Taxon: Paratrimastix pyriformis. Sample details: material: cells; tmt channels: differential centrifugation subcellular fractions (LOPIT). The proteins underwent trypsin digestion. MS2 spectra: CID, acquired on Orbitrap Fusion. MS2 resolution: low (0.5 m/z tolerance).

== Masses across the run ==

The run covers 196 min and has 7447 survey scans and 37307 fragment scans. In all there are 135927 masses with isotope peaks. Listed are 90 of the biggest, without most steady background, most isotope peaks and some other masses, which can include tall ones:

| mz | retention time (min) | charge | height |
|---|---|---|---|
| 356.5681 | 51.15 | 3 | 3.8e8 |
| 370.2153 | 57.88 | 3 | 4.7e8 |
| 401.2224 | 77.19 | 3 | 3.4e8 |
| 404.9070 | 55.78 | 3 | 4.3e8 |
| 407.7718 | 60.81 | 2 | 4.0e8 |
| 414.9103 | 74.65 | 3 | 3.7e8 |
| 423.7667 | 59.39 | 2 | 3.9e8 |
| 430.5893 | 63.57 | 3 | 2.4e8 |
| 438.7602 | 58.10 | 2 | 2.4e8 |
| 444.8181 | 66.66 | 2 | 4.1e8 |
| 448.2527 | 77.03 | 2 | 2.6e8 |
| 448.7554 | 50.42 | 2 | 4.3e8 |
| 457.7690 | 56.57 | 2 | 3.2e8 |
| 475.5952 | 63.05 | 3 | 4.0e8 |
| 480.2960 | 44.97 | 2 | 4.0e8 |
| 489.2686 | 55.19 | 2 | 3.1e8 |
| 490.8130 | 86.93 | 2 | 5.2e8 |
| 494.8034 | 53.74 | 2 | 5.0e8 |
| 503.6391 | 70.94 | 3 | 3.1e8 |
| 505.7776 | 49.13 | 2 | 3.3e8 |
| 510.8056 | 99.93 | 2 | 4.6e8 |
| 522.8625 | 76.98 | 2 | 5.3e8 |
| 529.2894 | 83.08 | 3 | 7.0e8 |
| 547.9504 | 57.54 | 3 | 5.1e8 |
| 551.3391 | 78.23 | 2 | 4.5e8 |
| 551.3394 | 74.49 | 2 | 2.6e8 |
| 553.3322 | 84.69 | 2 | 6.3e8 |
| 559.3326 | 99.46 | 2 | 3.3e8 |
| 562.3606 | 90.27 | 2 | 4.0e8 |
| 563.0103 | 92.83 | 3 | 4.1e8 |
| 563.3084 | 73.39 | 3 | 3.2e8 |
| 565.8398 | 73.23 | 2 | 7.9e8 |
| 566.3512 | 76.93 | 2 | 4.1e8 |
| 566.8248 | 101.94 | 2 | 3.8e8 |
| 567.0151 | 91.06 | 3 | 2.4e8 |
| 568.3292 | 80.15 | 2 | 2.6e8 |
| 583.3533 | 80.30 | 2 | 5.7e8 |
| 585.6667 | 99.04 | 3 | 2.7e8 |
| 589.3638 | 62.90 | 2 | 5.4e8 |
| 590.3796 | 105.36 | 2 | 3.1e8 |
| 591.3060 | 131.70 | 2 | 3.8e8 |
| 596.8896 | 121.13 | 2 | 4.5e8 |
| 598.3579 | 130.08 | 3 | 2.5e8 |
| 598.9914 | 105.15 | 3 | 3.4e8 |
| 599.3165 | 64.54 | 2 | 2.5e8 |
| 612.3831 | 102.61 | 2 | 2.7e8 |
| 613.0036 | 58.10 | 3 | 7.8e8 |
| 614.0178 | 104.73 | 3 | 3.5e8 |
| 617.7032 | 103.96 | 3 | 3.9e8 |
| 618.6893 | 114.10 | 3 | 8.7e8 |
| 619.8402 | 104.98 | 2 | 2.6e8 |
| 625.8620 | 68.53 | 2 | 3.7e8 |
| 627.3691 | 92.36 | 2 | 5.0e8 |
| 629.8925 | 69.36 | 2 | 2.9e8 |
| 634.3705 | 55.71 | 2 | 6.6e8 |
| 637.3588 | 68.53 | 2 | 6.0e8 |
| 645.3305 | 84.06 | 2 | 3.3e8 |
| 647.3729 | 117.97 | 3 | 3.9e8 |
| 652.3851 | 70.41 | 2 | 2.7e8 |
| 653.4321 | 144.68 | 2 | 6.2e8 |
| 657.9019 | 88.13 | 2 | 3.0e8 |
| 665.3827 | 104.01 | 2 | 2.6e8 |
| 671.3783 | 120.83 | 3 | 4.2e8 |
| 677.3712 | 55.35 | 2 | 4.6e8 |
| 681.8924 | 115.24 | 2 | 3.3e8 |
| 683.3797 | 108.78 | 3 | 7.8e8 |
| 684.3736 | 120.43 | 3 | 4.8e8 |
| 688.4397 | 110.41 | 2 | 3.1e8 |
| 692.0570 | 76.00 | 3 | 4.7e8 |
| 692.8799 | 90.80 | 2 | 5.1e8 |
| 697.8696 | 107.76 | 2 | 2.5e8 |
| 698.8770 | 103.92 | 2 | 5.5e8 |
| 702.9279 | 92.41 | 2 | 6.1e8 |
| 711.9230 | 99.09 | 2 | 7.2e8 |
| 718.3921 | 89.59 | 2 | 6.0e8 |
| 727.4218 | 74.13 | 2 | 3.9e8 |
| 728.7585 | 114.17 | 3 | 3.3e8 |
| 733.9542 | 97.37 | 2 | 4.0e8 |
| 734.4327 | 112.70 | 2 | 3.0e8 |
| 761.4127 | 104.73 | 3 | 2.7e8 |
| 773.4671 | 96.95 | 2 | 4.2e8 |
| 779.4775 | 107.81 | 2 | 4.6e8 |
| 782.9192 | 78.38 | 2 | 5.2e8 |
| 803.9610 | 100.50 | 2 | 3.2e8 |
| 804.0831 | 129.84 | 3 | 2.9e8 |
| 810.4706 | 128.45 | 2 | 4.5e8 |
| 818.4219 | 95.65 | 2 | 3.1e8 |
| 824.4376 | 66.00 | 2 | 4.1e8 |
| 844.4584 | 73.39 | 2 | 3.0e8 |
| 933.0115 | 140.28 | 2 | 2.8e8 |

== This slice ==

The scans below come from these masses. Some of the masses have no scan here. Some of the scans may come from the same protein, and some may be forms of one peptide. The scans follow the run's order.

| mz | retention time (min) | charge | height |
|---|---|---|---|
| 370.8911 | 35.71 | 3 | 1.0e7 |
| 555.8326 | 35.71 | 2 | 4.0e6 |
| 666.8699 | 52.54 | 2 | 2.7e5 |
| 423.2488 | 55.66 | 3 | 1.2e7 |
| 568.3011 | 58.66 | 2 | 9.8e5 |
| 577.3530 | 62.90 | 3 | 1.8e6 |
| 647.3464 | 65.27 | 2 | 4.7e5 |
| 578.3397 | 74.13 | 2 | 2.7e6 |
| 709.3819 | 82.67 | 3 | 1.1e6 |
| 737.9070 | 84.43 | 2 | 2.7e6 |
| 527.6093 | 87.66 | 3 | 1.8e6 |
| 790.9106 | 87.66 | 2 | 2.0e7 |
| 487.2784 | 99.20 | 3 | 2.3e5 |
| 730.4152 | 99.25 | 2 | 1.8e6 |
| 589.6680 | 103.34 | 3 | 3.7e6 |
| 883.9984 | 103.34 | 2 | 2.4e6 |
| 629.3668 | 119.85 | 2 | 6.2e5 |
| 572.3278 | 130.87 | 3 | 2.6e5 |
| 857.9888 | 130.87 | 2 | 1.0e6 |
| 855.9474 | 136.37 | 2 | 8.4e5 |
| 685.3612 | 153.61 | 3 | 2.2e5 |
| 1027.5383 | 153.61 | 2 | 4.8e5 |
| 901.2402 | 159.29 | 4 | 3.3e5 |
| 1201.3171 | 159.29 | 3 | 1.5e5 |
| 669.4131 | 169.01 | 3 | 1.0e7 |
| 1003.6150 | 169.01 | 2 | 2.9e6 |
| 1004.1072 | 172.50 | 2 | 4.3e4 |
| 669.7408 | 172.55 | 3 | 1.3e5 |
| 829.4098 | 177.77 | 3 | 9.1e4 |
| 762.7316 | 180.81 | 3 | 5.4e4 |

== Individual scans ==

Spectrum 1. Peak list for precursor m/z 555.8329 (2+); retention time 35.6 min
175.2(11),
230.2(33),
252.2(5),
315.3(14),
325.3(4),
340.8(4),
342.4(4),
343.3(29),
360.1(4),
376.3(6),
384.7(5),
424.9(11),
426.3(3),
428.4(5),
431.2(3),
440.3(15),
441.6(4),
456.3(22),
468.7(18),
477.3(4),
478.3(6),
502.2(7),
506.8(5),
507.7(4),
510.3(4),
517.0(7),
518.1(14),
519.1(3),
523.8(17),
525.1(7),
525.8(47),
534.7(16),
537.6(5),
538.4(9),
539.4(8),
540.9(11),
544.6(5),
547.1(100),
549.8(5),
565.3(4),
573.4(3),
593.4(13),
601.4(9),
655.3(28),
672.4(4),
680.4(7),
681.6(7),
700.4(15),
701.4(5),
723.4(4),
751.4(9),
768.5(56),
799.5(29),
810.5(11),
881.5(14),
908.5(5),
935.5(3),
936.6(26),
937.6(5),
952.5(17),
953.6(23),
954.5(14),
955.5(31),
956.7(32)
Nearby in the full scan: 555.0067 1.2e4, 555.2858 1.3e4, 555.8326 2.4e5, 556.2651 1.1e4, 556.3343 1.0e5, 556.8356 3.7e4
First choice: (tmt)-IIHSAQGR (secure)
From: tRNA pseudouridine(55) synthase (PAPYR_1511, A0ABQ8UVR5)
Ion assignments:
175.2(11) (y1),
230.2(33) (?),
252.2(5) (?),
315.3(14) (a1),
325.3(4) (?),
340.8(4) (?),
342.4(4) (?),
343.3(29) (b1),
360.1(4) (y3),
376.3(6) (?),
384.7(5) (?),
424.9(11) (?),
426.3(3) (?),
428.4(5) (a2),
431.2(3) (y4),
440.3(15) (b6(2+)),
441.6(4) (?),
456.3(22) (b2),
468.7(18) (b7(2+)),
477.3(4) (?),
478.3(6) (?),
502.2(7) (?),
506.8(5) (?),
507.7(4) (?),
510.3(4) (?),
517.0(7) (?),
518.1(14) (y5),
519.1(3) (y5 M+1),
523.8(17) (?),
525.1(7) (?),
525.8(47) (?),
534.7(16) (?),
537.6(5) (?),
538.4(9) (?),
539.4(8) (?),
540.9(11) (?),
544.6(5) (?),
547.1(100) (prec-H2O(2+)),
549.8(5) (?),
565.3(4) (?),
573.4(3) (?),
593.4(13) (b3),
601.4(9) (?),
655.3(28) (y6),
672.4(4) (?),
680.4(7) (b4),
681.6(7) (?),
700.4(15) (?),
701.4(5) (?),
723.4(4) (?),
751.4(9) (y7-NH3 or b5),
768.5(56) (y7),
799.5(29) (?),
810.5(11) (?),
881.5(14) (?),
908.5(5) (?),
935.5(3) (?),
936.6(26) (b7),
937.6(5) (b7 M+1),
952.5(17) (?),
953.6(23) (?),
954.5(14) (?),
955.5(31) (?),
956.7(32) (?)

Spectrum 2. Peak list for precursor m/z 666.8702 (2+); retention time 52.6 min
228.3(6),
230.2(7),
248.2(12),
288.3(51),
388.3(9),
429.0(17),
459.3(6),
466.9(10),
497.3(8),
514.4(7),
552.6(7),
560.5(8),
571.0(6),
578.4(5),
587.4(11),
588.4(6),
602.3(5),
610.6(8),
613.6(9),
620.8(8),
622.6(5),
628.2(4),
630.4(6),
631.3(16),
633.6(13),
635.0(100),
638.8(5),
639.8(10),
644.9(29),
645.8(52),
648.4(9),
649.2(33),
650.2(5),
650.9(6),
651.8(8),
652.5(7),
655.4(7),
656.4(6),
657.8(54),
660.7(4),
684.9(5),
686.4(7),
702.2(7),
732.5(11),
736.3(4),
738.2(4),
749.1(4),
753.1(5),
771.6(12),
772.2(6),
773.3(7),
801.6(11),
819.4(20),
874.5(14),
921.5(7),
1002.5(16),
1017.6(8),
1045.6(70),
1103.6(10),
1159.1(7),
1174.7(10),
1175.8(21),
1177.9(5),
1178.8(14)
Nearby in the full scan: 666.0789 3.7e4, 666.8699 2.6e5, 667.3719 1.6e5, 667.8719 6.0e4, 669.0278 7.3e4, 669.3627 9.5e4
First choice: (tmt)-TGATATSPELR (secure)
From: Uncharacterized protein (PAPYR_8355, A0ABQ8UFD2)
Ion assignments:
228.3(6) (?),
230.2(7) (?),
248.2(12) (?),
288.3(51) (y2),
388.3(9) (b2),
429.0(17) (y8-H2O(2+)),
459.3(6) (b3),
466.9(10) (?),
497.3(8) (y4-NH3),
514.4(7) (y4),
552.6(7) (?),
560.5(8) (b4),
571.0(6) (?),
578.4(5) (?),
587.4(11) (?),
588.4(6) (?),
602.3(5) (?),
610.6(8) (?),
613.6(9) (?),
620.8(8) (?),
622.6(5) (?),
628.2(4) (?),
630.4(6) (?),
631.3(16) (b5),
633.6(13) (?),
635.0(100) (?),
638.8(5) (?),
639.8(10) (?),
644.9(29) (?),
645.8(52) (?),
648.4(9) (?),
649.2(33) (?),
650.2(5) (?),
650.9(6) (?),
651.8(8) (?),
652.5(7) (?),
655.4(7) (?),
656.4(6) (?),
657.8(54) (prec-H2O(2+)),
660.7(4) (?),
684.9(5) (?),
686.4(7) (?),
702.2(7) (?),
732.5(11) (b6),
736.3(4) (?),
738.2(4) (?),
749.1(4) (?),
753.1(5) (?),
771.6(12) (?),
772.2(6) (?),
773.3(7) (y7),
801.6(11) (b7-H2O),
819.4(20) (b7),
874.5(14) (y8),
921.5(7) (?),
1002.5(16) (y10),
1017.6(8) (a9),
1045.6(70) (b9),
1103.6(10) (?),
1159.1(7) (?),
1174.7(10) (?),
1175.8(21) (?),
1177.9(5) (?),
1178.8(14) (?)

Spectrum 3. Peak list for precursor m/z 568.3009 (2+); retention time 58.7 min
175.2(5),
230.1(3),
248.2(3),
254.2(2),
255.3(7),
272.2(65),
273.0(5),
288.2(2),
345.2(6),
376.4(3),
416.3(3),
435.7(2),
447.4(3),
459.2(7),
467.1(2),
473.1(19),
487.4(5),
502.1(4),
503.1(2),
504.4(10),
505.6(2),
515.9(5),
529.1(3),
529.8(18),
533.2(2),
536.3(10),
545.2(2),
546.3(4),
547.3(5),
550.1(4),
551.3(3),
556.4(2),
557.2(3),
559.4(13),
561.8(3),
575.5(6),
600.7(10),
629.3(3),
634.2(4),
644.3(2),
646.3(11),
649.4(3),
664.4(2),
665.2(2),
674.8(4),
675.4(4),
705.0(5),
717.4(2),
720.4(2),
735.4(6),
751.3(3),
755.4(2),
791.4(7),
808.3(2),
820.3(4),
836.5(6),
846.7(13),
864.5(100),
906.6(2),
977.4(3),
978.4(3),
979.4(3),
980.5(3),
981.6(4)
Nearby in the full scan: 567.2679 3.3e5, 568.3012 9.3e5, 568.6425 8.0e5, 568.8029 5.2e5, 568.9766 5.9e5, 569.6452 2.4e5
First choice: (tmt)-DAAFTEPR (secure)
From: Uncharacterized protein (PAPYR_8355, A0ABQ8UFD2)
Ion assignments:
175.2(5) (y1),
230.1(3) (?),
248.2(3) (?),
254.2(2) (y2-H2O),
255.3(7) (?),
272.2(65) (y2),
273.0(5) (?),
288.2(2) (?),
345.2(6) (b1),
376.4(3) (?),
416.3(3) (b2),
435.7(2) (?),
447.4(3) (?),
459.2(7) (?),
467.1(2) (?),
473.1(19) (?),
487.4(5) (b3),
502.1(4) (?),
503.1(2) (?),
504.4(10) (?),
505.6(2) (?),
515.9(5) (?),
529.1(3) (?),
529.8(18) (?),
533.2(2) (?),
536.3(10) (?),
545.2(2) (?),
546.3(4) (?),
547.3(5) (?),
550.1(4) (?),
551.3(3) (?),
556.4(2) (?),
557.2(3) (?),
559.4(13) (prec-H2O(2+)),
561.8(3) (?),
575.5(6) (?),
600.7(10) (?),
629.3(3) (?),
634.2(4) (?),
644.3(2) (?),
646.3(11) (?),
649.4(3) (y5),
664.4(2) (?),
665.2(2) (?),
674.8(4) (?),
675.4(4) (?),
705.0(5) (?),
717.4(2) (b5-H2O),
720.4(2) (?),
735.4(6) (b5),
751.3(3) (?),
755.4(2) (?),
791.4(7) (y7),
808.3(2) (?),
820.3(4) (?),
836.5(6) (a6),
846.7(13) (?),
864.5(100) (b6),
906.6(2) (?),
977.4(3) (?),
978.4(3) (?),
979.4(3) (?),
980.5(3) (?),
981.6(4) (?)

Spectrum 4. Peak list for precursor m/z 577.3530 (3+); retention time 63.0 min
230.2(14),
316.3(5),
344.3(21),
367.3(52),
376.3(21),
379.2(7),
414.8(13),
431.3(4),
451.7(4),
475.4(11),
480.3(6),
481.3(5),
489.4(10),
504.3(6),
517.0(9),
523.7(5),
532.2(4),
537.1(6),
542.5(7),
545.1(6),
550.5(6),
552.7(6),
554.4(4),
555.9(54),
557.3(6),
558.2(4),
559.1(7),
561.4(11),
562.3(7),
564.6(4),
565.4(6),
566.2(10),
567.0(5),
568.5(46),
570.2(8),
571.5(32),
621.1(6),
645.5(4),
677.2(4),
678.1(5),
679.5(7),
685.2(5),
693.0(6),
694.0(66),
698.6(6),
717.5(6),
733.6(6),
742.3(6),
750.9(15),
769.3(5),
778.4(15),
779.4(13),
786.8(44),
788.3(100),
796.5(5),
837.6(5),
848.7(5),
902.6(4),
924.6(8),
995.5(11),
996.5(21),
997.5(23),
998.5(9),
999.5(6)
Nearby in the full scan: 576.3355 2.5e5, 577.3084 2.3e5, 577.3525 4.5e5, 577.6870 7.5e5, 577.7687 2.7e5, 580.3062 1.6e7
First choice: (tmt)-NPEQAIDK(tmt)K(tmt) (secure)
From: RNA binding protein (PAPYR_1901, A0ABQ8UYD9)
Ion assignments:
230.2(14) (?),
316.3(5) (a1),
344.3(21) (b1),
367.3(52) (y2(2+)),
376.3(21) (y1),
379.2(7) (?),
414.8(13) (?),
431.3(4) (?),
451.7(4) (?),
475.4(11) (?),
480.3(6) (?),
481.3(5) (?),
489.4(10) (?),
504.3(6) (?),
517.0(9) (y5(2+)),
523.7(5) (?),
532.2(4) (?),
537.1(6) (?),
542.5(7) (?),
545.1(6) (?),
550.5(6) (?),
552.7(6) (?),
554.4(4) (?),
555.9(54) (?),
557.3(6) (?),
558.2(4) (?),
559.1(7) (?),
561.4(11) (?),
562.3(7) (?),
564.6(4) (?),
565.4(6) (?),
566.2(10) (?),
567.0(5) (?),
568.5(46) (?),
570.2(8) (b3),
571.5(32) (prec-H2O(3+)),
621.1(6) (?),
645.5(4) (y7(2+)),
677.2(4) (?),
678.1(5) (b8(2+)),
679.5(7) (?),
685.2(5) (?),
693.0(6) (?),
694.0(66) (y8(2+)),
698.6(6) (b4),
717.5(6) (?),
733.6(6) (y2),
742.3(6) (?),
750.9(15) (?),
769.3(5) (b5),
778.4(15) (?),
779.4(13) (?),
786.8(44) (?),
788.3(100) (?),
796.5(5) (?),
837.6(5) (?),
848.7(5) (y3),
902.6(4) (?),
924.6(8) (?),
995.5(11) (?),
996.5(21) (?),
997.5(23) (b7),
998.5(9) (b7 M+1),
999.5(6) (?)

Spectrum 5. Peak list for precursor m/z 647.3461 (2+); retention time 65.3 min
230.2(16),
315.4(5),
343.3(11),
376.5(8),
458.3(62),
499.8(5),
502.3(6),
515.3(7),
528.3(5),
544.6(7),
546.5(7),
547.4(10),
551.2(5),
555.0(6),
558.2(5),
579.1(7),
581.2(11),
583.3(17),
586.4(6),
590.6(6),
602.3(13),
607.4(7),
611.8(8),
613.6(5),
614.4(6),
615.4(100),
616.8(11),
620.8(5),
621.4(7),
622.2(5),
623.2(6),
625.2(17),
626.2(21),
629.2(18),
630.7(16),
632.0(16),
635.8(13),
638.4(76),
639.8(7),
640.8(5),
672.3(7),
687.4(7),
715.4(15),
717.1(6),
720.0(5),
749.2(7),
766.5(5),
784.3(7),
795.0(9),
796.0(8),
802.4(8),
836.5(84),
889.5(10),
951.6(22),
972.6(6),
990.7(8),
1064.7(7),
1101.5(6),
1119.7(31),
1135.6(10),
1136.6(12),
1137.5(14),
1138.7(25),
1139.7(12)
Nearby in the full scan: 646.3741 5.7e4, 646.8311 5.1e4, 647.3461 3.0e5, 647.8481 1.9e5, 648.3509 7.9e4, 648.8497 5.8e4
First choice: (tmt)-LDGSLSSTER (secure)
From: Uncharacterized protein (PAPYR_6762, A0ABQ8UEN8)
Ion assignments:
230.2(16) (?),
315.4(5) (a1),
343.3(11) (b1),
376.5(8) (?),
458.3(62) (b2),
499.8(5) (?),
502.3(6) (?),
515.3(7) (b3),
528.3(5) (?),
544.6(7) (?),
546.5(7) (?),
547.4(10) (?),
551.2(5) (?),
555.0(6) (?),
558.2(5) (?),
579.1(7) (?),
581.2(11) (?),
583.3(17) (?),
586.4(6) (?),
590.6(6) (?),
602.3(13) (b4),
607.4(7) (?),
611.8(8) (?),
613.6(5) (?),
614.4(6) (?),
615.4(100) (?),
616.8(11) (?),
620.8(5) (?),
621.4(7) (?),
622.2(5) (?),
623.2(6) (?),
625.2(17) (?),
626.2(21) (?),
629.2(18) (?),
630.7(16) (?),
632.0(16) (?),
635.8(13) (?),
638.4(76) (prec-H2O(2+)),
639.8(7) (?),
640.8(5) (?),
672.3(7) (?),
687.4(7) (?),
715.4(15) (b5),
717.1(6) (?),
720.0(5) (?),
749.2(7) (?),
766.5(5) (?),
784.3(7) (?),
795.0(9) (?),
796.0(8) (?),
802.4(8) (b6),
836.5(84) (y8),
889.5(10) (b7),
951.6(22) (y9),
972.6(6) (b8-H2O),
990.7(8) (b8),
1064.7(7) (?),
1101.5(6) (b9-H2O),
1119.7(31) (b9),
1135.6(10) (?),
1136.6(12) (?),
1137.5(14) (?),
1138.7(25) (?),
1139.7(12) (?)

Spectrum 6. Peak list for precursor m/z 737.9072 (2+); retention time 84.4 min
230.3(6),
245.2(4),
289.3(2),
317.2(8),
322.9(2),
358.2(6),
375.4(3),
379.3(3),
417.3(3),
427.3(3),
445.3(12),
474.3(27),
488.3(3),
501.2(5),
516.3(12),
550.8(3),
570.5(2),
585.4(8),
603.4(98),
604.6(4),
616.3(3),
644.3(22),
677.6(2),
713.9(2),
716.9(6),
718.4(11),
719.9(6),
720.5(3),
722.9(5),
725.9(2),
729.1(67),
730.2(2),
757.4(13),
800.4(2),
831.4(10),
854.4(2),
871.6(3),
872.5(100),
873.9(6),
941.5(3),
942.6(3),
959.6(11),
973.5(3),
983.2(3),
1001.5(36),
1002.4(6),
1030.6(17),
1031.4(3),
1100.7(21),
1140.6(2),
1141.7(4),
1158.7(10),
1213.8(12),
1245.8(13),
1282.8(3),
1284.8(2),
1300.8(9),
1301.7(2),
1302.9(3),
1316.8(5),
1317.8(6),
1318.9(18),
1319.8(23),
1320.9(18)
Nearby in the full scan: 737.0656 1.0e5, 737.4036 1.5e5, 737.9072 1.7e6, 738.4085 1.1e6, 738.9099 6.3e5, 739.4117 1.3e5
First choice: (tmt)-SQAQLDEVLSR (secure)
From: tRNA pseudouridine(55) synthase (PAPYR_1511, A0ABQ8UVR5)
Ion assignments:
230.3(6) (?),
245.2(4) (y2-NH3),
289.3(2) (a1),
317.2(8) (b1),
322.9(2) (?),
358.2(6) (y3-NH3),
375.4(3) (y3),
379.3(3) (?),
417.3(3) (a2),
427.3(3) (b2-H2O),
445.3(12) (b2),
474.3(27) (y4),
488.3(3) (a3),
501.2(5) (?),
516.3(12) (b3),
550.8(3) (?),
570.5(2) (?),
585.4(8) (y5-H2O),
603.4(98) (y5),
604.6(4) (?),
616.3(3) (?),
644.3(22) (b4),
677.6(2) (?),
713.9(2) (?),
716.9(6) (?),
718.4(11) (y6),
719.9(6) (?),
720.5(3) (?),
722.9(5) (?),
725.9(2) (?),
729.1(67) (prec-H2O(2+)),
730.2(2) (?),
757.4(13) (b5),
800.4(2) (?),
831.4(10) (y7),
854.4(2) (b6-H2O),
871.6(3) (?),
872.5(100) (b6),
873.9(6) (?),
941.5(3) (y8-H2O),
942.6(3) (?),
959.6(11) (y8),
973.5(3) (a7),
983.2(3) (?),
1001.5(36) (b7),
1002.4(6) (b7 M+1),
1030.6(17) (y9),
1031.4(3) (?),
1100.7(21) (b8),
1140.6(2) (y10-H2O),
1141.7(4) (?),
1158.7(10) (y10),
1213.8(12) (b9),
1245.8(13) (?),
1282.8(3) (b10-H2O),
1284.8(2) (?),
1300.8(9) (b10),
1301.7(2) (b10 M+1),
1302.9(3) (?),
1316.8(5) (?),
1317.8(6) (?),
1318.9(18) (?),
1319.8(23) (?),
1320.9(18) (?)

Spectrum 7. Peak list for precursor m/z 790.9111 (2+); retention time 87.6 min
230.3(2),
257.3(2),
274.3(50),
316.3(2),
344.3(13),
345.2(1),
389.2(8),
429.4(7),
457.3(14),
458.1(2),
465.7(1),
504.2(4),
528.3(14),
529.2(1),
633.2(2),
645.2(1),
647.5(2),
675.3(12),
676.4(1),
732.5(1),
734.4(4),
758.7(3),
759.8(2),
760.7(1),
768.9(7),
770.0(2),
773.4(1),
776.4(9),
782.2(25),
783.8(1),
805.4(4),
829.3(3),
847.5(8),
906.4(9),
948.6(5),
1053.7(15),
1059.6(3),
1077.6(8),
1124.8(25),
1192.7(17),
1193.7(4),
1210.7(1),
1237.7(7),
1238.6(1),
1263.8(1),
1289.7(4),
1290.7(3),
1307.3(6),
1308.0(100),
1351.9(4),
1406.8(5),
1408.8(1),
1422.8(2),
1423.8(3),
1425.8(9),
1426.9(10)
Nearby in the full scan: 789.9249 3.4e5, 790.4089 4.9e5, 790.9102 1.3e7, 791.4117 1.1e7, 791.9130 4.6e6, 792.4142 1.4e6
First choice: (tmt)-NIAFTATEDDVR (secure)
From: RNA binding protein (PAPYR_1901, A0ABQ8UYD9)
Ion assignments:
230.3(2) (?),
257.3(2) (?),
274.3(50) (y2),
316.3(2) (a1),
344.3(13) (b1),
345.2(1) (?),
389.2(8) (y3),
429.4(7) (a2),
457.3(14) (b2),
458.1(2) (b2 M+1),
465.7(1) (?),
504.2(4) (y4),
528.3(14) (b3),
529.2(1) (b3 M+1),
633.2(2) (?),
645.2(1) (?),
647.5(2) (?),
675.3(12) (b4),
676.4(1) (b4 M+1),
732.5(1) (?),
734.4(4) (y6),
758.7(3) (b5-H2O),
759.8(2) (?),
760.7(1) (?),
768.9(7) (?),
770.0(2) (?),
773.4(1) (?),
776.4(9) (b5),
782.2(25) (prec-H2O(2+)),
783.8(1) (?),
805.4(4) (y7),
829.3(3) (?),
847.5(8) (b6),
906.4(9) (y8),
948.6(5) (b7),
1053.7(15) (y9),
1059.6(3) (b8-H2O),
1077.6(8) (b8),
1124.8(25) (y10),
1192.7(17) (b9),
1193.7(4) (b9 M+1),
1210.7(1) (?),
1237.7(7) (y11),
1238.6(1) (y11 M+1),
1263.8(1) (?),
1289.7(4) (b10-H2O),
1290.7(3) (?),
1307.3(6) (?),
1308.0(100) (?),
1351.9(4) (?),
1406.8(5) (b11),
1408.8(1) (?),
1422.8(2) (?),
1423.8(3) (?),
1425.8(9) (?),
1426.9(10) (?)

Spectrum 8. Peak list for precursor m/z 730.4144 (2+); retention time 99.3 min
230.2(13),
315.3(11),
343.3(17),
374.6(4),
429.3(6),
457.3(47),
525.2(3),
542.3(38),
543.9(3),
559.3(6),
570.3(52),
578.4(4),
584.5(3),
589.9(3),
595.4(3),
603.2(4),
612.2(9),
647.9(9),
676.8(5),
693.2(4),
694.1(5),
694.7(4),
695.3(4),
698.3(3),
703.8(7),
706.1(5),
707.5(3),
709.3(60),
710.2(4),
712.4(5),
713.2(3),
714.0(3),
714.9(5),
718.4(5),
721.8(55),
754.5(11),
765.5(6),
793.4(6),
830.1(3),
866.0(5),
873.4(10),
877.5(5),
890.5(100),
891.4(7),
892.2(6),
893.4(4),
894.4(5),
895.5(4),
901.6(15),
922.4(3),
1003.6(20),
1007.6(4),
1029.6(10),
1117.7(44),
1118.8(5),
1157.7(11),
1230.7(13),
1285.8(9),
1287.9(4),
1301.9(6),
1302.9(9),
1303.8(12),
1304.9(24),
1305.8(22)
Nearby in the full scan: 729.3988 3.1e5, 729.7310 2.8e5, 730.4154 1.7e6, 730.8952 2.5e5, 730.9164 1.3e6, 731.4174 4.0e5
First choice: (tmt)-LNLPSFQQQR (secure)
From: tRNA pseudouridine(55) synthase (PAPYR_1511, A0ABQ8UVR5)
Ion assignments:
230.2(13) (?),
315.3(11) (a1),
343.3(17) (b1),
374.6(4) (?),
429.3(6) (a2),
457.3(47) (b2),
525.2(3) (?),
542.3(38) (a3 or y4-NH3),
543.9(3) (?),
559.3(6) (y4),
570.3(52) (b3),
578.4(4) (?),
584.5(3) (?),
589.9(3) (?),
595.4(3) (?),
603.2(4) (?),
612.2(9) (?),
647.9(9) (?),
676.8(5) (?),
693.2(4) (?),
694.1(5) (?),
694.7(4) (?),
695.3(4) (?),
698.3(3) (?),
703.8(7) (?),
706.1(5) (?),
707.5(3) (?),
709.3(60) (?),
710.2(4) (?),
712.4(5) (?),
713.2(3) (?),
714.0(3) (?),
714.9(5) (?),
718.4(5) (?),
721.8(55) (prec-H2O(2+)),
754.5(11) (b5),
765.5(6) (?),
793.4(6) (y6),
830.1(3) (?),
866.0(5) (?),
873.4(10) (?),
877.5(5) (?),
890.5(100) (y7),
891.4(7) (y7 M+1),
892.2(6) (?),
893.4(4) (?),
894.4(5) (?),
895.5(4) (?),
901.6(15) (b6),
922.4(3) (?),
1003.6(20) (y8),
1007.6(4) (?),
1029.6(10) (b7),
1117.7(44) (y9),
1118.8(5) (y9 M+1),
1157.7(11) (b8),
1230.7(13) (?),
1285.8(9) (b9),
1287.9(4) (?),
1301.9(6) (?),
1302.9(9) (?),
1303.8(12) (?),
1304.9(24) (?),
1305.8(22) (?)

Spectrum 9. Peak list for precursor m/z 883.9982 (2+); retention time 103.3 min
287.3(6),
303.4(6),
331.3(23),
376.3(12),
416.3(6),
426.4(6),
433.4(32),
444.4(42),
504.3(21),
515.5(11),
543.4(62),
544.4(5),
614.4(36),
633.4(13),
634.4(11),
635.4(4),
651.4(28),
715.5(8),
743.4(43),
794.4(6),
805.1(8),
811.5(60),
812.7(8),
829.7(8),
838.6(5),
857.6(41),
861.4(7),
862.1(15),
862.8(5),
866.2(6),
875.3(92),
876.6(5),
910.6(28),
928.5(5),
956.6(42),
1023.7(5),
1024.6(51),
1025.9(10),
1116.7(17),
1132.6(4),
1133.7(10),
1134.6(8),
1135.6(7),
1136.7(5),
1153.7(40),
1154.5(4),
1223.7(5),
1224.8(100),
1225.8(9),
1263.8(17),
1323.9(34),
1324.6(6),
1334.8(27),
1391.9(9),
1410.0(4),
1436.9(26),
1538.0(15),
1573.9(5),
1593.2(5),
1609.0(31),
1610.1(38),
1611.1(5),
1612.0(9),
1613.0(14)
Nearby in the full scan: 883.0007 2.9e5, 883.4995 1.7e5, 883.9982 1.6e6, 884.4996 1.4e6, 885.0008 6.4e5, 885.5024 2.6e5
First choice: (tmt)-TLVAENVC(cam)FAGK(tmt) (secure)
From: Uncharacterized protein (PAPYR_8355, A0ABQ8UFD2)
Ion assignments:
287.3(6) (?),
303.4(6) (a1),
331.3(23) (b1),
376.3(12) (y1),
416.3(6) (?),
426.4(6) (b2-H2O),
433.4(32) (y2),
444.4(42) (b2),
504.3(21) (y3),
515.5(11) (a3),
543.4(62) (b3),
544.4(5) (b3 M+1),
614.4(36) (b4),
633.4(13) (y4-H2O),
634.4(11) (?),
635.4(4) (?),
651.4(28) (y4),
715.5(8) (a5),
743.4(43) (b5),
794.4(6) (?),
805.1(8) (?),
811.5(60) (y5),
812.7(8) (?),
829.7(8) (a6),
838.6(5) (?),
857.6(41) (b6),
861.4(7) (?),
862.1(15) (?),
862.8(5) (?),
866.2(6) (?),
875.3(92) (prec-H2O(2+)),
876.6(5) (?),
910.6(28) (y6),
928.5(5) (?),
956.6(42) (b7),
1023.7(5) (?),
1024.6(51) (y7),
1025.9(10) (?),
1116.7(17) (b8),
1132.6(4) (?),
1133.7(10) (?),
1134.6(8) (?),
1135.6(7) (?),
1136.7(5) (?),
1153.7(40) (y8),
1154.5(4) (y8 M+1),
1223.7(5) (?),
1224.8(100) (y9),
1225.8(9) (y9 M+1),
1263.8(17) (b9),
1323.9(34) (y10),
1324.6(6) (?),
1334.8(27) (b10),
1391.9(9) (b11),
1410.0(4) (?),
1436.9(26) (y11),
1538.0(15) (?),
1573.9(5) (?),
1593.2(5) (?),
1609.0(31) (?),
1610.1(38) (?),
1611.1(5) (?),
1612.0(9) (?),
1613.0(14) (?)

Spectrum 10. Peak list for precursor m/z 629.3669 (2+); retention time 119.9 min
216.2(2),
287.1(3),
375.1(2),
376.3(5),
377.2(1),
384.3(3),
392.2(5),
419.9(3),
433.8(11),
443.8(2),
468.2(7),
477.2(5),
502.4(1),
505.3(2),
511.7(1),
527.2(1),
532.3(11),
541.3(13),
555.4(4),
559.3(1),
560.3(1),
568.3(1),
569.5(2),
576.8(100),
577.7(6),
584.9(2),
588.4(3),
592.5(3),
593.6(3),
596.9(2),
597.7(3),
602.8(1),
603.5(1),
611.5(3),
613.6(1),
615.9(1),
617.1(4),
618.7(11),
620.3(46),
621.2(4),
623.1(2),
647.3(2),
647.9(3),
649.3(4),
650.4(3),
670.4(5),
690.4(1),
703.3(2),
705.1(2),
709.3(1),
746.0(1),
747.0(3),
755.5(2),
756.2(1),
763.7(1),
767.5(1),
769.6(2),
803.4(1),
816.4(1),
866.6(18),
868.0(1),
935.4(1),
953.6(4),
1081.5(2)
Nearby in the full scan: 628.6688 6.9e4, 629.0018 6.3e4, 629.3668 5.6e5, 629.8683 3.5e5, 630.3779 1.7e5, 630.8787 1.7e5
First choice: (tmt)-IVIDPVSQAS (secure)
From: Uncharacterized protein (PAPYR_8355, A0ABQ8UFD2)
Ion assignments:
216.2(2) (?),
287.1(3) (y3-H2O),
375.1(2) (?),
376.3(5) (?),
377.2(1) (?),
384.3(3) (?),
392.2(5) (y4),
419.9(3) (?),
433.8(11) (?),
443.8(2) (?),
468.2(7) (?),
477.2(5) (?),
502.4(1) (?),
505.3(2) (?),
511.7(1) (?),
527.2(1) (?),
532.3(11) (?),
541.3(13) (?),
555.4(4) (b3),
559.3(1) (?),
560.3(1) (?),
568.3(1) (?),
569.5(2) (?),
576.8(100) (?),
577.7(6) (?),
584.9(2) (?),
588.4(3) (y6),
592.5(3) (?),
593.6(3) (?),
596.9(2) (?),
597.7(3) (?),
602.8(1) (?),
603.5(1) (?),
611.5(3) (?),
613.6(1) (?),
615.9(1) (?),
617.1(4) (?),
618.7(11) (?),
620.3(46) (prec-H2O(2+)),
621.2(4) (?),
623.1(2) (?),
647.3(2) (?),
647.9(3) (?),
649.3(4) (?),
650.4(3) (?),
670.4(5) (b4),
690.4(1) (?),
703.3(2) (y7),
705.1(2) (?),
709.3(1) (?),
746.0(1) (?),
747.0(3) (?),
755.5(2) (?),
756.2(1) (?),
763.7(1) (?),
767.5(1) (?),
769.6(2) (?),
803.4(1) (?),
816.4(1) (?),
866.6(18) (b6),
868.0(1) (?),
935.4(1) (?),
953.6(4) (b7),
1081.5(2) (b8)

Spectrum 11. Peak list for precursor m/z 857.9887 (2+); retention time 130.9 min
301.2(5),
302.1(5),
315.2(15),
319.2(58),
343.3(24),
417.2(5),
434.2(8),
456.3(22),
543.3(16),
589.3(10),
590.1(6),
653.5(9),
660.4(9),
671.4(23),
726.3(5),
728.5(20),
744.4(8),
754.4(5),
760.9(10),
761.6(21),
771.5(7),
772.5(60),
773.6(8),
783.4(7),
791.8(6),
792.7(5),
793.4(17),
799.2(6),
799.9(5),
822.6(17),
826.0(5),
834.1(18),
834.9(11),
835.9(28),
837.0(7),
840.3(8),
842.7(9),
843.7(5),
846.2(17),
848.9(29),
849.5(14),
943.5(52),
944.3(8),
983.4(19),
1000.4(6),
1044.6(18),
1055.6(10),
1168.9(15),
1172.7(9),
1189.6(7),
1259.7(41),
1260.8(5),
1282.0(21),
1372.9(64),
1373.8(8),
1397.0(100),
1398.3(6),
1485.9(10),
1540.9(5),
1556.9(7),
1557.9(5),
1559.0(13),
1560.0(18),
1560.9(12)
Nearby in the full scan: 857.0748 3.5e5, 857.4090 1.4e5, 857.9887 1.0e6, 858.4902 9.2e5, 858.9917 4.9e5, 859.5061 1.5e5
First choice: (tmt)-ILSQTPWLIDGSR (secure)
From: tRNA pseudouridine(55) synthase (PAPYR_1511, A0ABQ8UVR5)
Ion assignments:
301.2(5) (y3-H2O),
302.1(5) (?),
315.2(15) (a1),
319.2(58) (y3),
343.3(24) (b1),
417.2(5) (y4-NH3),
434.2(8) (y4),
456.3(22) (b2),
543.3(16) (b3),
589.3(10) (?),
590.1(6) (?),
653.5(9) (b4-H2O),
660.4(9) (y6),
671.4(23) (b4),
726.3(5) (?),
728.5(20) (?),
744.4(8) (a5),
754.4(5) (b5-H2O),
760.9(10) (?),
761.6(21) (?),
771.5(7) (?),
772.5(60) (b5),
773.6(8) (b5 M+1),
783.4(7) (?),
791.8(6) (?),
792.7(5) (?),
793.4(17) (?),
799.2(6) (?),
799.9(5) (?),
822.6(17) (?),
826.0(5) (?),
834.1(18) (?),
834.9(11) (?),
835.9(28) (?),
837.0(7) (?),
840.3(8) (?),
842.7(9) (?),
843.7(5) (?),
846.2(17) (?),
848.9(29) (prec-H2O(2+)),
849.5(14) (?),
943.5(52) (y8),
944.3(8) (y8 M+1),
983.4(19) (?),
1000.4(6) (?),
1044.6(18) (y9),
1055.6(10) (b7),
1168.9(15) (b8),
1172.7(9) (y10),
1189.6(7) (?),
1259.7(41) (y11),
1260.8(5) (y11 M+1),
1282.0(21) (b9),
1372.9(64) (y12),
1373.8(8) (y12 M+1),
1397.0(100) (b10),
1398.3(6) (?),
1485.9(10) (?),
1540.9(5) (b12),
1556.9(7) (?),
1557.9(5) (?),
1559.0(13) (?),
1560.0(18) (?),
1560.9(12) (?)

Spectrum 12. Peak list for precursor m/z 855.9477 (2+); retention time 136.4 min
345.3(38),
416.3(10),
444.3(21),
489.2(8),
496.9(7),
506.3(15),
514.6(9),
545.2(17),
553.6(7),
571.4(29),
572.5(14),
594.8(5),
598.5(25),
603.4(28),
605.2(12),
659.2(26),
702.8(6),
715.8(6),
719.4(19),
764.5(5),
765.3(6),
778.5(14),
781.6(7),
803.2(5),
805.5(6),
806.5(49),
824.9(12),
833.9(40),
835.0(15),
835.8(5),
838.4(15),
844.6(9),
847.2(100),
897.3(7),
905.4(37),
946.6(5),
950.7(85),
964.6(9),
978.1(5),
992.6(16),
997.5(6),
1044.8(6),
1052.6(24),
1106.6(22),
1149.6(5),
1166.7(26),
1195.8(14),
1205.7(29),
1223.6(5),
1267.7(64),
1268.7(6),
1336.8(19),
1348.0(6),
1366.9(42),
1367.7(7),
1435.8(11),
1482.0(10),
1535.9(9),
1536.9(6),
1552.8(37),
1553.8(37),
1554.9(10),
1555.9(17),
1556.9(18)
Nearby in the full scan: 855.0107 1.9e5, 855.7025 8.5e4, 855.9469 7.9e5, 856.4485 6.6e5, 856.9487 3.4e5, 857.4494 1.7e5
First choice: (tmt)-DVTNFWNVMVTR (secure)
From: Membrane bound O-acyl transferase family protein (PAPYR_6822, A0ABQ8ULN4)
Ion assignments:
345.3(38) (b1),
416.3(10) (a2),
444.3(21) (b2),
489.2(8) (y4-NH3),
496.9(7) (?),
506.3(15) (y4),
514.6(9) (?),
545.2(17) (?),
553.6(7) (?),
571.4(29) (?),
572.5(14) (?),
594.8(5) (?),
598.5(25) (?),
603.4(28) (?),
605.2(12) (?),
659.2(26) (?),
702.8(6) (?),
715.8(6) (?),
719.4(19) (y6),
764.5(5) (?),
765.3(6) (?),
778.5(14) (a5),
781.6(7) (?),
803.2(5) (?),
805.5(6) (?),
806.5(49) (b5),
824.9(12) (?),
833.9(40) (?),
835.0(15) (?),
835.8(5) (?),
838.4(15) (?),
844.6(9) (?),
847.2(100) (prec-H2O(2+)),
897.3(7) (?),
905.4(37) (y7),
946.6(5) (?),
950.7(85) (?),
964.6(9) (a6),
978.1(5) (?),
992.6(16) (b6),
997.5(6) (?),
1044.8(6) (?),
1052.6(24) (y8),
1106.6(22) (b7),
1149.6(5) (y9-NH3),
1166.7(26) (y9),
1195.8(14) (?),
1205.7(29) (b8),
1223.6(5) (?),
1267.7(64) (y10),
1268.7(6) (y10 M+1),
1336.8(19) (b9),
1348.0(6) (?),
1366.9(42) (y11),
1367.7(7) (y11 M+1),
1435.8(11) (b10),
1482.0(10) (?),
1535.9(9) (?),
1536.9(6) (?),
1552.8(37) (?),
1553.8(37) (?),
1554.9(10) (?),
1555.9(17) (?),
1556.9(18) (?)

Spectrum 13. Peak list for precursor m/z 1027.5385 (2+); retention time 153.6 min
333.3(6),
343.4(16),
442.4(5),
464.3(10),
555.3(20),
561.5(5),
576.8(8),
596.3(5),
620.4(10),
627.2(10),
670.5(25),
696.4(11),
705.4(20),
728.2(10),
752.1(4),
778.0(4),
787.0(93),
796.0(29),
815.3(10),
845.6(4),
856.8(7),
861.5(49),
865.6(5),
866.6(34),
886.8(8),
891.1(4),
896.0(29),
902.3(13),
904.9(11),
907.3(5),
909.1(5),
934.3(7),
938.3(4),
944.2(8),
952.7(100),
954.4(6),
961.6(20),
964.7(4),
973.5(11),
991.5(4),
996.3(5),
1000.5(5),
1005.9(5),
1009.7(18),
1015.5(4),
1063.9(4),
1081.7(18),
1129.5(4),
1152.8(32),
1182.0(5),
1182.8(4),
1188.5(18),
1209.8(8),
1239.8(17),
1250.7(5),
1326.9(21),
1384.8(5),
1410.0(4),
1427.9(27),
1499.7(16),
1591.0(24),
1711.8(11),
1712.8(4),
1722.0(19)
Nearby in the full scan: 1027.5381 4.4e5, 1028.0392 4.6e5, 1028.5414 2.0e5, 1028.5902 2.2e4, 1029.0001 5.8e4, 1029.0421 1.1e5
Against scan 10, the neutral mass is about 796.34 Da heavier. Recurring here: that scan's b3, b4, b6 and b8. Moved by the same mass: scan 10's y4 to 1188.5 (y11 here), y6 to 1384.8 (y13 here), y7 to 1499.7 (y14 here).
First choice: (tmt)-IVIDPVSQASSTYMSLN (secure)
From: Uncharacterized protein (PAPYR_8355, A0ABQ8UFD2)
Ion assignments:
333.3(6) (y3),
343.4(16) (b1),
442.4(5) (b2),
464.3(10) (y4),
555.3(20) (b3),
561.5(5) (?),
576.8(8) (?),
596.3(5) (?),
620.4(10) (?),
627.2(10) (y5),
670.5(25) (b4),
696.4(11) (?),
705.4(20) (?),
728.2(10) (y6),
752.1(4) (?),
778.0(4) (?),
787.0(93) (?),
796.0(29) (?),
815.3(10) (y7),
845.6(4) (?),
856.8(7) (?),
861.5(49) (?),
865.6(5) (?),
866.6(34) (b6),
886.8(8) (?),
891.1(4) (?),
896.0(29) (?),
902.3(13) (y8),
904.9(11) (?),
907.3(5) (?),
909.1(5) (?),
934.3(7) (?),
938.3(4) (?),
944.2(8) (?),
952.7(100) (?),
954.4(6) (?),
961.6(20) (?),
964.7(4) (?),
973.5(11) (y9),
991.5(4) (?),
996.3(5) (?),
1000.5(5) (?),
1005.9(5) (?),
1009.7(18) (?),
1015.5(4) (?),
1063.9(4) (?),
1081.7(18) (b8),
1129.5(4) (?),
1152.8(32) (b9),
1182.0(5) (?),
1182.8(4) (?),
1188.5(18) (y11),
1209.8(8) (?),
1239.8(17) (b10),
1250.7(5) (?),
1326.9(21) (b11),
1384.8(5) (y13),
1410.0(4) (b12-H2O),
1427.9(27) (b12),
1499.7(16) (y14),
1591.0(24) (b13),
1711.8(11) (y16),
1712.8(4) (y16 M+1),
1722.0(19) (b14)

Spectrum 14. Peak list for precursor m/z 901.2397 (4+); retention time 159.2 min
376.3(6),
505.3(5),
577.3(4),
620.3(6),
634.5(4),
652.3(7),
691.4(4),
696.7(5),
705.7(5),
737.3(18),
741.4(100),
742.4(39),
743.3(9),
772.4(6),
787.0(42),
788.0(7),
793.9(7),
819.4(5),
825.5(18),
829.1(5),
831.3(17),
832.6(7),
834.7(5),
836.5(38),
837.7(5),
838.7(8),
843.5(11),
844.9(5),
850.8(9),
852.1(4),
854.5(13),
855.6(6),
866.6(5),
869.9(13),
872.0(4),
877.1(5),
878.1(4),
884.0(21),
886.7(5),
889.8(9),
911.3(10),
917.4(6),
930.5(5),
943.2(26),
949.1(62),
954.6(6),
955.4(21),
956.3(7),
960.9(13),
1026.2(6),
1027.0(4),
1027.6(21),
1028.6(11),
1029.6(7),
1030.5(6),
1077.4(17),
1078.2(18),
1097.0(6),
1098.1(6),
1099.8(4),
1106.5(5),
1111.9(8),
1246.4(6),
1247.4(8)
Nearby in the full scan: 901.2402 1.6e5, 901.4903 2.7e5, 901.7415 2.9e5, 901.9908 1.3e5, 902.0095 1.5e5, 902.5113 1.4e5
First choice: (tmt)-IVIDPVSQASSTYM(ox)SLNTGPAIGVTIPTPSALR (probable)
From: Uncharacterized protein (PAPYR_8355, A0ABQ8UFD2)
Ion assignments:
376.3(6) (?),
505.3(5) (?),
577.3(4) (?),
620.3(6) (?),
634.5(4) (?),
652.3(7) (?),
691.4(4) (?),
696.7(5) (?),
705.7(5) (?),
737.3(18) (?),
741.4(100) (y7),
742.4(39) (y7 M+1),
743.3(9) (?),
772.4(6) (?),
787.0(42) (?),
788.0(7) (?),
793.9(7) (?),
819.4(5) (?),
825.5(18) (?),
829.1(5) (?),
831.3(17) (?),
832.6(7) (?),
834.7(5) (?),
836.5(38) (y8-H2O),
837.7(5) (?),
838.7(8) (?),
843.5(11) (?),
844.9(5) (?),
850.8(9) (?),
852.1(4) (?),
854.5(13) (y8),
855.6(6) (y8 M+1),
866.6(5) (b6),
869.9(13) (?),
872.0(4) (?),
877.1(5) (?),
878.1(4) (?),
884.0(21) (?),
886.7(5) (?),
889.8(9) (y18(2+)),
911.3(10) (?),
917.4(6) (?),
930.5(5) (?),
943.2(26) (?),
949.1(62) (?),
954.6(6) (?),
955.4(21) (y9),
956.3(7) (y9 M+1),
960.9(13) (?),
1026.2(6) (?),
1027.0(4) (?),
1027.6(21) (?),
1028.6(11) (?),
1029.6(7) (?),
1030.5(6) (?),
1077.4(17) (b18(2+)),
1078.2(18) (?),
1097.0(6) (?),
1098.1(6) (?),
1099.8(4) (?),
1106.5(5) (?),
1111.9(8) (?),
1246.4(6) (?),
1247.4(8) (?)

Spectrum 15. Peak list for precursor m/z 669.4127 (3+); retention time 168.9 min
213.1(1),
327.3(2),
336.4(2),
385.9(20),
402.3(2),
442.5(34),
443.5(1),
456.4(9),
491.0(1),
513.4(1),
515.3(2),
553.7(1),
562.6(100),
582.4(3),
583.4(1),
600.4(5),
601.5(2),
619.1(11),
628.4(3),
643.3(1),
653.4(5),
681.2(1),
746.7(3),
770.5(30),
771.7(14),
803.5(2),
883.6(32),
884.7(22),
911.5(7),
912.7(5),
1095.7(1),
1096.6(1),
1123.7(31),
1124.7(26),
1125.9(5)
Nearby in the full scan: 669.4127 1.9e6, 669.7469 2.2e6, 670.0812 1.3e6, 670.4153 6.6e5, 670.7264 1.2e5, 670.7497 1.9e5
First choice: (tmt)-LVASAVLPDPSVLLNLR (secure)
From: Uncharacterized protein (PAPYR_8355, A0ABQ8UFD2)
Ion assignments:
213.1(1) (?),
327.3(2) (?),
336.4(2) (b5(2+)),
385.9(20) (b6(2+)),
402.3(2) (y3),
442.5(34) (b2 or b7(2+)),
443.5(1) (?),
456.4(9) (y8(2+)),
491.0(1) (?),
513.4(1) (b3),
515.3(2) (y4),
553.7(1) (?),
562.6(100) (y10(2+)),
582.4(3) (b4-H2O),
583.4(1) (b4-H2O M+1),
600.4(5) (b4),
601.5(2) (b4 M+1),
619.1(11) (y11(2+)),
628.4(3) (y5),
643.3(1) (?),
653.4(5) (b5-H2O),
681.2(1) (?),
746.7(3) (b13(2+)),
770.5(30) (b6),
771.7(14) (b6 M+1),
803.5(2) (?),
883.6(32) (b7),
884.7(22) (b7 M+1),
911.5(7) (y8),
912.7(5) (y8 M+1),
1095.7(1) (b9),
1096.6(1) (?),
1123.7(31) (y10),
1124.7(26) (y10 M+1),
1125.9(5) (?)

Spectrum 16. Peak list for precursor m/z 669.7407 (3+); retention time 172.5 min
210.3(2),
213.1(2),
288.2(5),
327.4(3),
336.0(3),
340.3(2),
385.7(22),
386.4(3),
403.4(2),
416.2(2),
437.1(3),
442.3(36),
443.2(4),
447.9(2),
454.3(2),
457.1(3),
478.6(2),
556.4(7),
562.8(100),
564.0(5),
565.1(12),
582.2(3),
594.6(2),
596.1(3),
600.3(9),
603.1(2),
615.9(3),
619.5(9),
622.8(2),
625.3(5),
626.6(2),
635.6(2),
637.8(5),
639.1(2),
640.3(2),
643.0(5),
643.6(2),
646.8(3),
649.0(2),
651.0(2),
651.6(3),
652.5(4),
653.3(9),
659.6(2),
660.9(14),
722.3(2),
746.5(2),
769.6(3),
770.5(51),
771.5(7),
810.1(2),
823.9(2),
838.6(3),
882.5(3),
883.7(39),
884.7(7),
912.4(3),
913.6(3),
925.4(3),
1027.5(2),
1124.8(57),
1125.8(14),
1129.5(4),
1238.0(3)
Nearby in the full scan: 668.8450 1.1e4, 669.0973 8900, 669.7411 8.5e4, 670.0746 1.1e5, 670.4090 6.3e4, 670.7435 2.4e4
Against scan 15, the neutral mass is about 0.98 Da heavier. Shared peaks include that scan's b4, b6, b6(2+), b7, y10(2+) and y11(2+).
First choice: (tmt)-LVASAVLPDPSVLLN(deam)LR (secure)
From: Uncharacterized protein (PAPYR_8355, A0ABQ8UFD2)
Ion assignments:
210.3(2) (?),
213.1(2) (?),
288.2(5) (y2),
327.4(3) (?),
336.0(3) (?),
340.3(2) (?),
385.7(22) (b6(2+)),
386.4(3) (?),
403.4(2) (?),
416.2(2) (?),
437.1(3) (?),
442.3(36) (b2),
443.2(4) (b2 M+1),
447.9(2) (?),
454.3(2) (?),
457.1(3) (?),
478.6(2) (?),
556.4(7) (?),
562.8(100) (y10(2+)),
564.0(5) (?),
565.1(12) (?),
582.2(3) (?),
594.6(2) (?),
596.1(3) (?),
600.3(9) (b4),
603.1(2) (?),
615.9(3) (?),
619.5(9) (y11(2+)),
622.8(2) (?),
625.3(5) (?),
626.6(2) (?),
635.6(2) (?),
637.8(5) (?),
639.1(2) (?),
640.3(2) (?),
643.0(5) (?),
643.6(2) (?),
646.8(3) (?),
649.0(2) (?),
651.0(2) (?),
651.6(3) (?),
652.5(4) (?),
653.3(9) (b5-H2O),
659.6(2) (?),
660.9(14) (?),
722.3(2) (?),
746.5(2) (?),
769.6(3) (?),
770.5(51) (b6),
771.5(7) (b6 M+1),
810.1(2) (?),
823.9(2) (?),
838.6(3) (?),
882.5(3) (?),
883.7(39) (b7),
884.7(7) (b7 M+1),
912.4(3) (y8),
913.6(3) (?),
925.4(3) (?),
1027.5(2) (y9),
1124.8(57) (y10),
1125.8(14) (y10 M+1),
1129.5(4) (?),
1238.0(3) (?)

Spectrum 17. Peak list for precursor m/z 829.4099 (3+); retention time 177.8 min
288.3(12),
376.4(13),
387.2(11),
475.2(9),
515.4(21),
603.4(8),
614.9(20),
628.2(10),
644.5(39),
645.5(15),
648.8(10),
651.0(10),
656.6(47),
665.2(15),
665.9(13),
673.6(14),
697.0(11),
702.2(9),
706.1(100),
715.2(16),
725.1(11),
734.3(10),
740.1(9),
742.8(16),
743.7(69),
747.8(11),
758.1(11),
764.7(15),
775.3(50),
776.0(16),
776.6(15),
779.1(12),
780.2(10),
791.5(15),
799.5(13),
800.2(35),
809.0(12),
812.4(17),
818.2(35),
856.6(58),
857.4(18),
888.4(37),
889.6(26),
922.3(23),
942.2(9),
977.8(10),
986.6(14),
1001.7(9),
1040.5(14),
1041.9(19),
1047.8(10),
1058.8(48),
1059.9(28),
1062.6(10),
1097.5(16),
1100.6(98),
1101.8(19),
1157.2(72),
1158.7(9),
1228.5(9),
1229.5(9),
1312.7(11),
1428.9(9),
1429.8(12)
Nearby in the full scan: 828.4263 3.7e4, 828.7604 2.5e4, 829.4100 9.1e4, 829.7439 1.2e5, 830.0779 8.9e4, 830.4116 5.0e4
First choice: (tmt)-VC(cam)C(cam)DFEGMTVGLLMEQVLR (secure)
From: SUMO-activating enzyme subunit uba-2 (PAPYR_766, A0ABQ8UUE8)
Ion assignments:
288.3(12) (y2),
376.4(13) (?),
387.2(11) (y3),
475.2(9) (?),
515.4(21) (y4),
603.4(8) (?),
614.9(20) (?),
628.2(10) (?),
644.5(39) (y5),
645.5(15) (y5 M+1),
648.8(10) (?),
651.0(10) (?),
656.6(47) (b9-H2O(2+)),
665.2(15) (b9(2+)),
665.9(13) (?),
673.6(14) (?),
697.0(11) (?),
702.2(9) (?),
706.1(100) (b10-H2O(2+)),
715.2(16) (b10(2+) or y13-H2O(2+)),
725.1(11) (?),
734.3(10) (?),
740.1(9) (?),
742.8(16) (?),
743.7(69) (b11(2+)),
747.8(11) (?),
758.1(11) (?),
764.7(15) (?),
775.3(50) (y6),
776.0(16) (?),
776.6(15) (?),
779.1(12) (?),
780.2(10) (?),
791.5(15) (?),
799.5(13) (?),
800.2(35) (b12(2+)),
809.0(12) (?),
812.4(17) (?),
818.2(35) (?),
856.6(58) (b13(2+)),
857.4(18) (?),
888.4(37) (y7),
889.6(26) (y7 M+1),
922.3(23) (b14(2+)),
942.2(9) (?),
977.8(10) (?),
986.6(14) (b15(2+)),
1001.7(9) (y8),
1040.5(14) (b6),
1041.9(19) (?),
1047.8(10) (?),
1058.8(48) (y9),
1059.9(28) (y9 M+1),
1062.6(10) (?),
1097.5(16) (b7),
1100.6(98) (?),
1101.8(19) (?),
1157.2(72) (?),
1158.7(9) (?),
1228.5(9) (b8),
1229.5(9) (?),
1312.7(11) (?),
1428.9(9) (?),
1429.8(12) (?)

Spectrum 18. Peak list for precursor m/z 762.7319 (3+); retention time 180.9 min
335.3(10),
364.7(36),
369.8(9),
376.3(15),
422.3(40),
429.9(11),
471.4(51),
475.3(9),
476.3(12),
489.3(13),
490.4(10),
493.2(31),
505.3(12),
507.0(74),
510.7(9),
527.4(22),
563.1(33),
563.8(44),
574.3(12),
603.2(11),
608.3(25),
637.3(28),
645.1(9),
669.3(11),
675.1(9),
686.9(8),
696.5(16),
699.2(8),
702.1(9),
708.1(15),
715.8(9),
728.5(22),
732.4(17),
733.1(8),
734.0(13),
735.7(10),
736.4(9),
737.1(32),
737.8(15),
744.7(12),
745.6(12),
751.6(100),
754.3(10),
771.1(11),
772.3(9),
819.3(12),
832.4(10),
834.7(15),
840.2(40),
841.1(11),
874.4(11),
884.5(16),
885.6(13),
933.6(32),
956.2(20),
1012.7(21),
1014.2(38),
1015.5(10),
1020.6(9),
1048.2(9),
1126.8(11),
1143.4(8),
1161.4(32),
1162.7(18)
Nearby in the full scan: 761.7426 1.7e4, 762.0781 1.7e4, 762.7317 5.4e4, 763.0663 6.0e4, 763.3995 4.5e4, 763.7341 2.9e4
First choice: (tmt)-AILPIFGALFDQYDASC(cam)R (secure)
From: Uncharacterized protein (PAPYR_3804, A0ABQ8UQV1)
Ion assignments:
335.3(10) (y2),
364.7(36) (?),
369.8(9) (?),
376.3(15) (?),
422.3(40) (y3),
429.9(11) (?),
471.4(51) (b7(2+)),
475.3(9) (?),
476.3(12) (?),
489.3(13) (?),
490.4(10) (?),
493.2(31) (y4),
505.3(12) (?),
507.0(74) (?),
510.7(9) (?),
527.4(22) (b3),
563.1(33) (?),
563.8(44) (b9(2+)),
574.3(12) (?),
603.2(11) (?),
608.3(25) (y5),
637.3(28) (?),
645.1(9) (?),
669.3(11) (?),
675.1(9) (?),
686.9(8) (?),
696.5(16) (?),
699.2(8) (?),
702.1(9) (y12(2+)),
708.1(15) (?),
715.8(9) (?),
728.5(22) (?),
732.4(17) (?),
733.1(8) (?),
734.0(13) (?),
735.7(10) (?),
736.4(9) (?),
737.1(32) (?),
737.8(15) (?),
744.7(12) (?),
745.6(12) (?),
751.6(100) (?),
754.3(10) (y6-NH3),
771.1(11) (?),
772.3(9) (?),
819.3(12) (?),
832.4(10) (?),
834.7(15) (?),
840.2(40) (b13(2+)),
841.1(11) (?),
874.4(11) (?),
884.5(16) (?),
885.6(13) (?),
933.6(32) (?),
956.2(20) (?),
1012.7(21) (b8),
1014.2(38) (y8),
1015.5(10) (?),
1020.6(9) (?),
1048.2(9) (?),
1126.8(11) (?),
1143.4(8) (?),
1161.4(32) (y9),
1162.7(18) (?)

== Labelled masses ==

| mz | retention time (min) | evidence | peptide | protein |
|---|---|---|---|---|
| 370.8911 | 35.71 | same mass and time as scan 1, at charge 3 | (tmt)-IIHSAQGR | tRNA pseudouridine(55) synthase (A0ABQ8UVR5) |
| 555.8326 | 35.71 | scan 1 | (tmt)-IIHSAQGR | tRNA pseudouridine(55) synthase (A0ABQ8UVR5) |
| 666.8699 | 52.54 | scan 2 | (tmt)-TGATATSPELR | Uncharacterized protein (A0ABQ8UFD2) |
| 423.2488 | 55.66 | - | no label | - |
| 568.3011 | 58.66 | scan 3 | (tmt)-DAAFTEPR | Uncharacterized protein (A0ABQ8UFD2) |
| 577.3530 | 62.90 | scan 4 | (tmt)-NPEQAIDK(tmt)K(tmt) | RNA binding protein (A0ABQ8UYD9) |
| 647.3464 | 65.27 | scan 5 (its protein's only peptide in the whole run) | (tmt)-LDGSLSSTER | Uncharacterized protein (A0ABQ8UEN8) (rests on one peptide) |
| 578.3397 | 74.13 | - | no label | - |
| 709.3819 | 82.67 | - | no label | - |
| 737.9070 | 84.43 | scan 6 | (tmt)-SQAQLDEVLSR | tRNA pseudouridine(55) synthase (A0ABQ8UVR5) |
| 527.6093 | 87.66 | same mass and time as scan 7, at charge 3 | (tmt)-NIAFTATEDDVR | RNA binding protein (A0ABQ8UYD9) |
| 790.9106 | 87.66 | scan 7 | (tmt)-NIAFTATEDDVR | RNA binding protein (A0ABQ8UYD9) |
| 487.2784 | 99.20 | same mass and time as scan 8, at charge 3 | (tmt)-LNLPSFQQQR | tRNA pseudouridine(55) synthase (A0ABQ8UVR5) |
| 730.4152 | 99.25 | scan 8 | (tmt)-LNLPSFQQQR | tRNA pseudouridine(55) synthase (A0ABQ8UVR5) |
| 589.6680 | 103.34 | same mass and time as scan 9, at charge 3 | (tmt)-TLVAENVC(cam)FAGK(tmt) | Uncharacterized protein (A0ABQ8UFD2) |
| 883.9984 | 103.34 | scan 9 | (tmt)-TLVAENVC(cam)FAGK(tmt) | Uncharacterized protein (A0ABQ8UFD2) |
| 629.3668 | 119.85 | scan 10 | (tmt)-IVIDPVSQAS | Uncharacterized protein (A0ABQ8UFD2) |
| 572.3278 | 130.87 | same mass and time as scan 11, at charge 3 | (tmt)-ILSQTPWLIDGSR | tRNA pseudouridine(55) synthase (A0ABQ8UVR5) |
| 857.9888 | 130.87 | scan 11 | (tmt)-ILSQTPWLIDGSR | tRNA pseudouridine(55) synthase (A0ABQ8UVR5) |
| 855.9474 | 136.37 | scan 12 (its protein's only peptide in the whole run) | (tmt)-DVTNFWNVMVTR | Membrane bound O-acyl transferase family protein (A0ABQ8ULN4) (rests on one peptide) |
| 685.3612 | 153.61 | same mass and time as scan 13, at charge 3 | (tmt)-IVIDPVSQASSTYMSLN | Uncharacterized protein (A0ABQ8UFD2) |
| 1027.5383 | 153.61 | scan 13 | (tmt)-IVIDPVSQASSTYMSLN | Uncharacterized protein (A0ABQ8UFD2) |
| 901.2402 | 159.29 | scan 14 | (tmt)-IVIDPVSQASSTYM(ox)SLNTGPAIGVTIPTPSALR | Uncharacterized protein (A0ABQ8UFD2) |
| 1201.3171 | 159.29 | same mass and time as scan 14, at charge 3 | (tmt)-IVIDPVSQASSTYM(ox)SLNTGPAIGVTIPTPSALR | Uncharacterized protein (A0ABQ8UFD2) |
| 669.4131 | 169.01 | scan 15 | (tmt)-LVASAVLPDPSVLLNLR | Uncharacterized protein (A0ABQ8UFD2) |
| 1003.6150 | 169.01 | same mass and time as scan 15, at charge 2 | (tmt)-LVASAVLPDPSVLLNLR | Uncharacterized protein (A0ABQ8UFD2) |
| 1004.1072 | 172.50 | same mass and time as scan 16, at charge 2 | (tmt)-LVASAVLPDPSVLLN(deam)LR | Uncharacterized protein (A0ABQ8UFD2) |
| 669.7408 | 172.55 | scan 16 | (tmt)-LVASAVLPDPSVLLN(deam)LR | Uncharacterized protein (A0ABQ8UFD2) |
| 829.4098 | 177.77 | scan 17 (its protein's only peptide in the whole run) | (tmt)-VC(cam)C(cam)DFEGMTVGLLMEQVLR | SUMO-activating enzyme subunit uba-2 (A0ABQ8UUE8) (rests on one peptide) |
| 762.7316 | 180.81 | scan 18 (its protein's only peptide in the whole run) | (tmt)-AILPIFGALFDQYDASC(cam)R | Uncharacterized protein (A0ABQ8UQV1) (rests on one peptide) |

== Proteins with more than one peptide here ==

- Scans 1, 6, 8 and 11: 4 peptides of tRNA pseudouridine(55) synthase (PAPYR_1511, A0ABQ8UVR5). These scans cover residues 6-15, 545-557, 670-680 and 706-713 of its 799 residues.
- Scans 2, 3, 9, 10, 13, 14, 15 and 16: 7 peptides of Uncharacterized protein (PAPYR_8355, A0ABQ8UFD2). These scans cover residues 27-38, 96-106, 240-272, 276-283 and 304-320 of its 455 residues.
- Scans 4 and 7: 2 peptides of RNA binding protein (PAPYR_1901, A0ABQ8UYD9). These scans cover residues 5-13 and 118-129 of its 358 residues.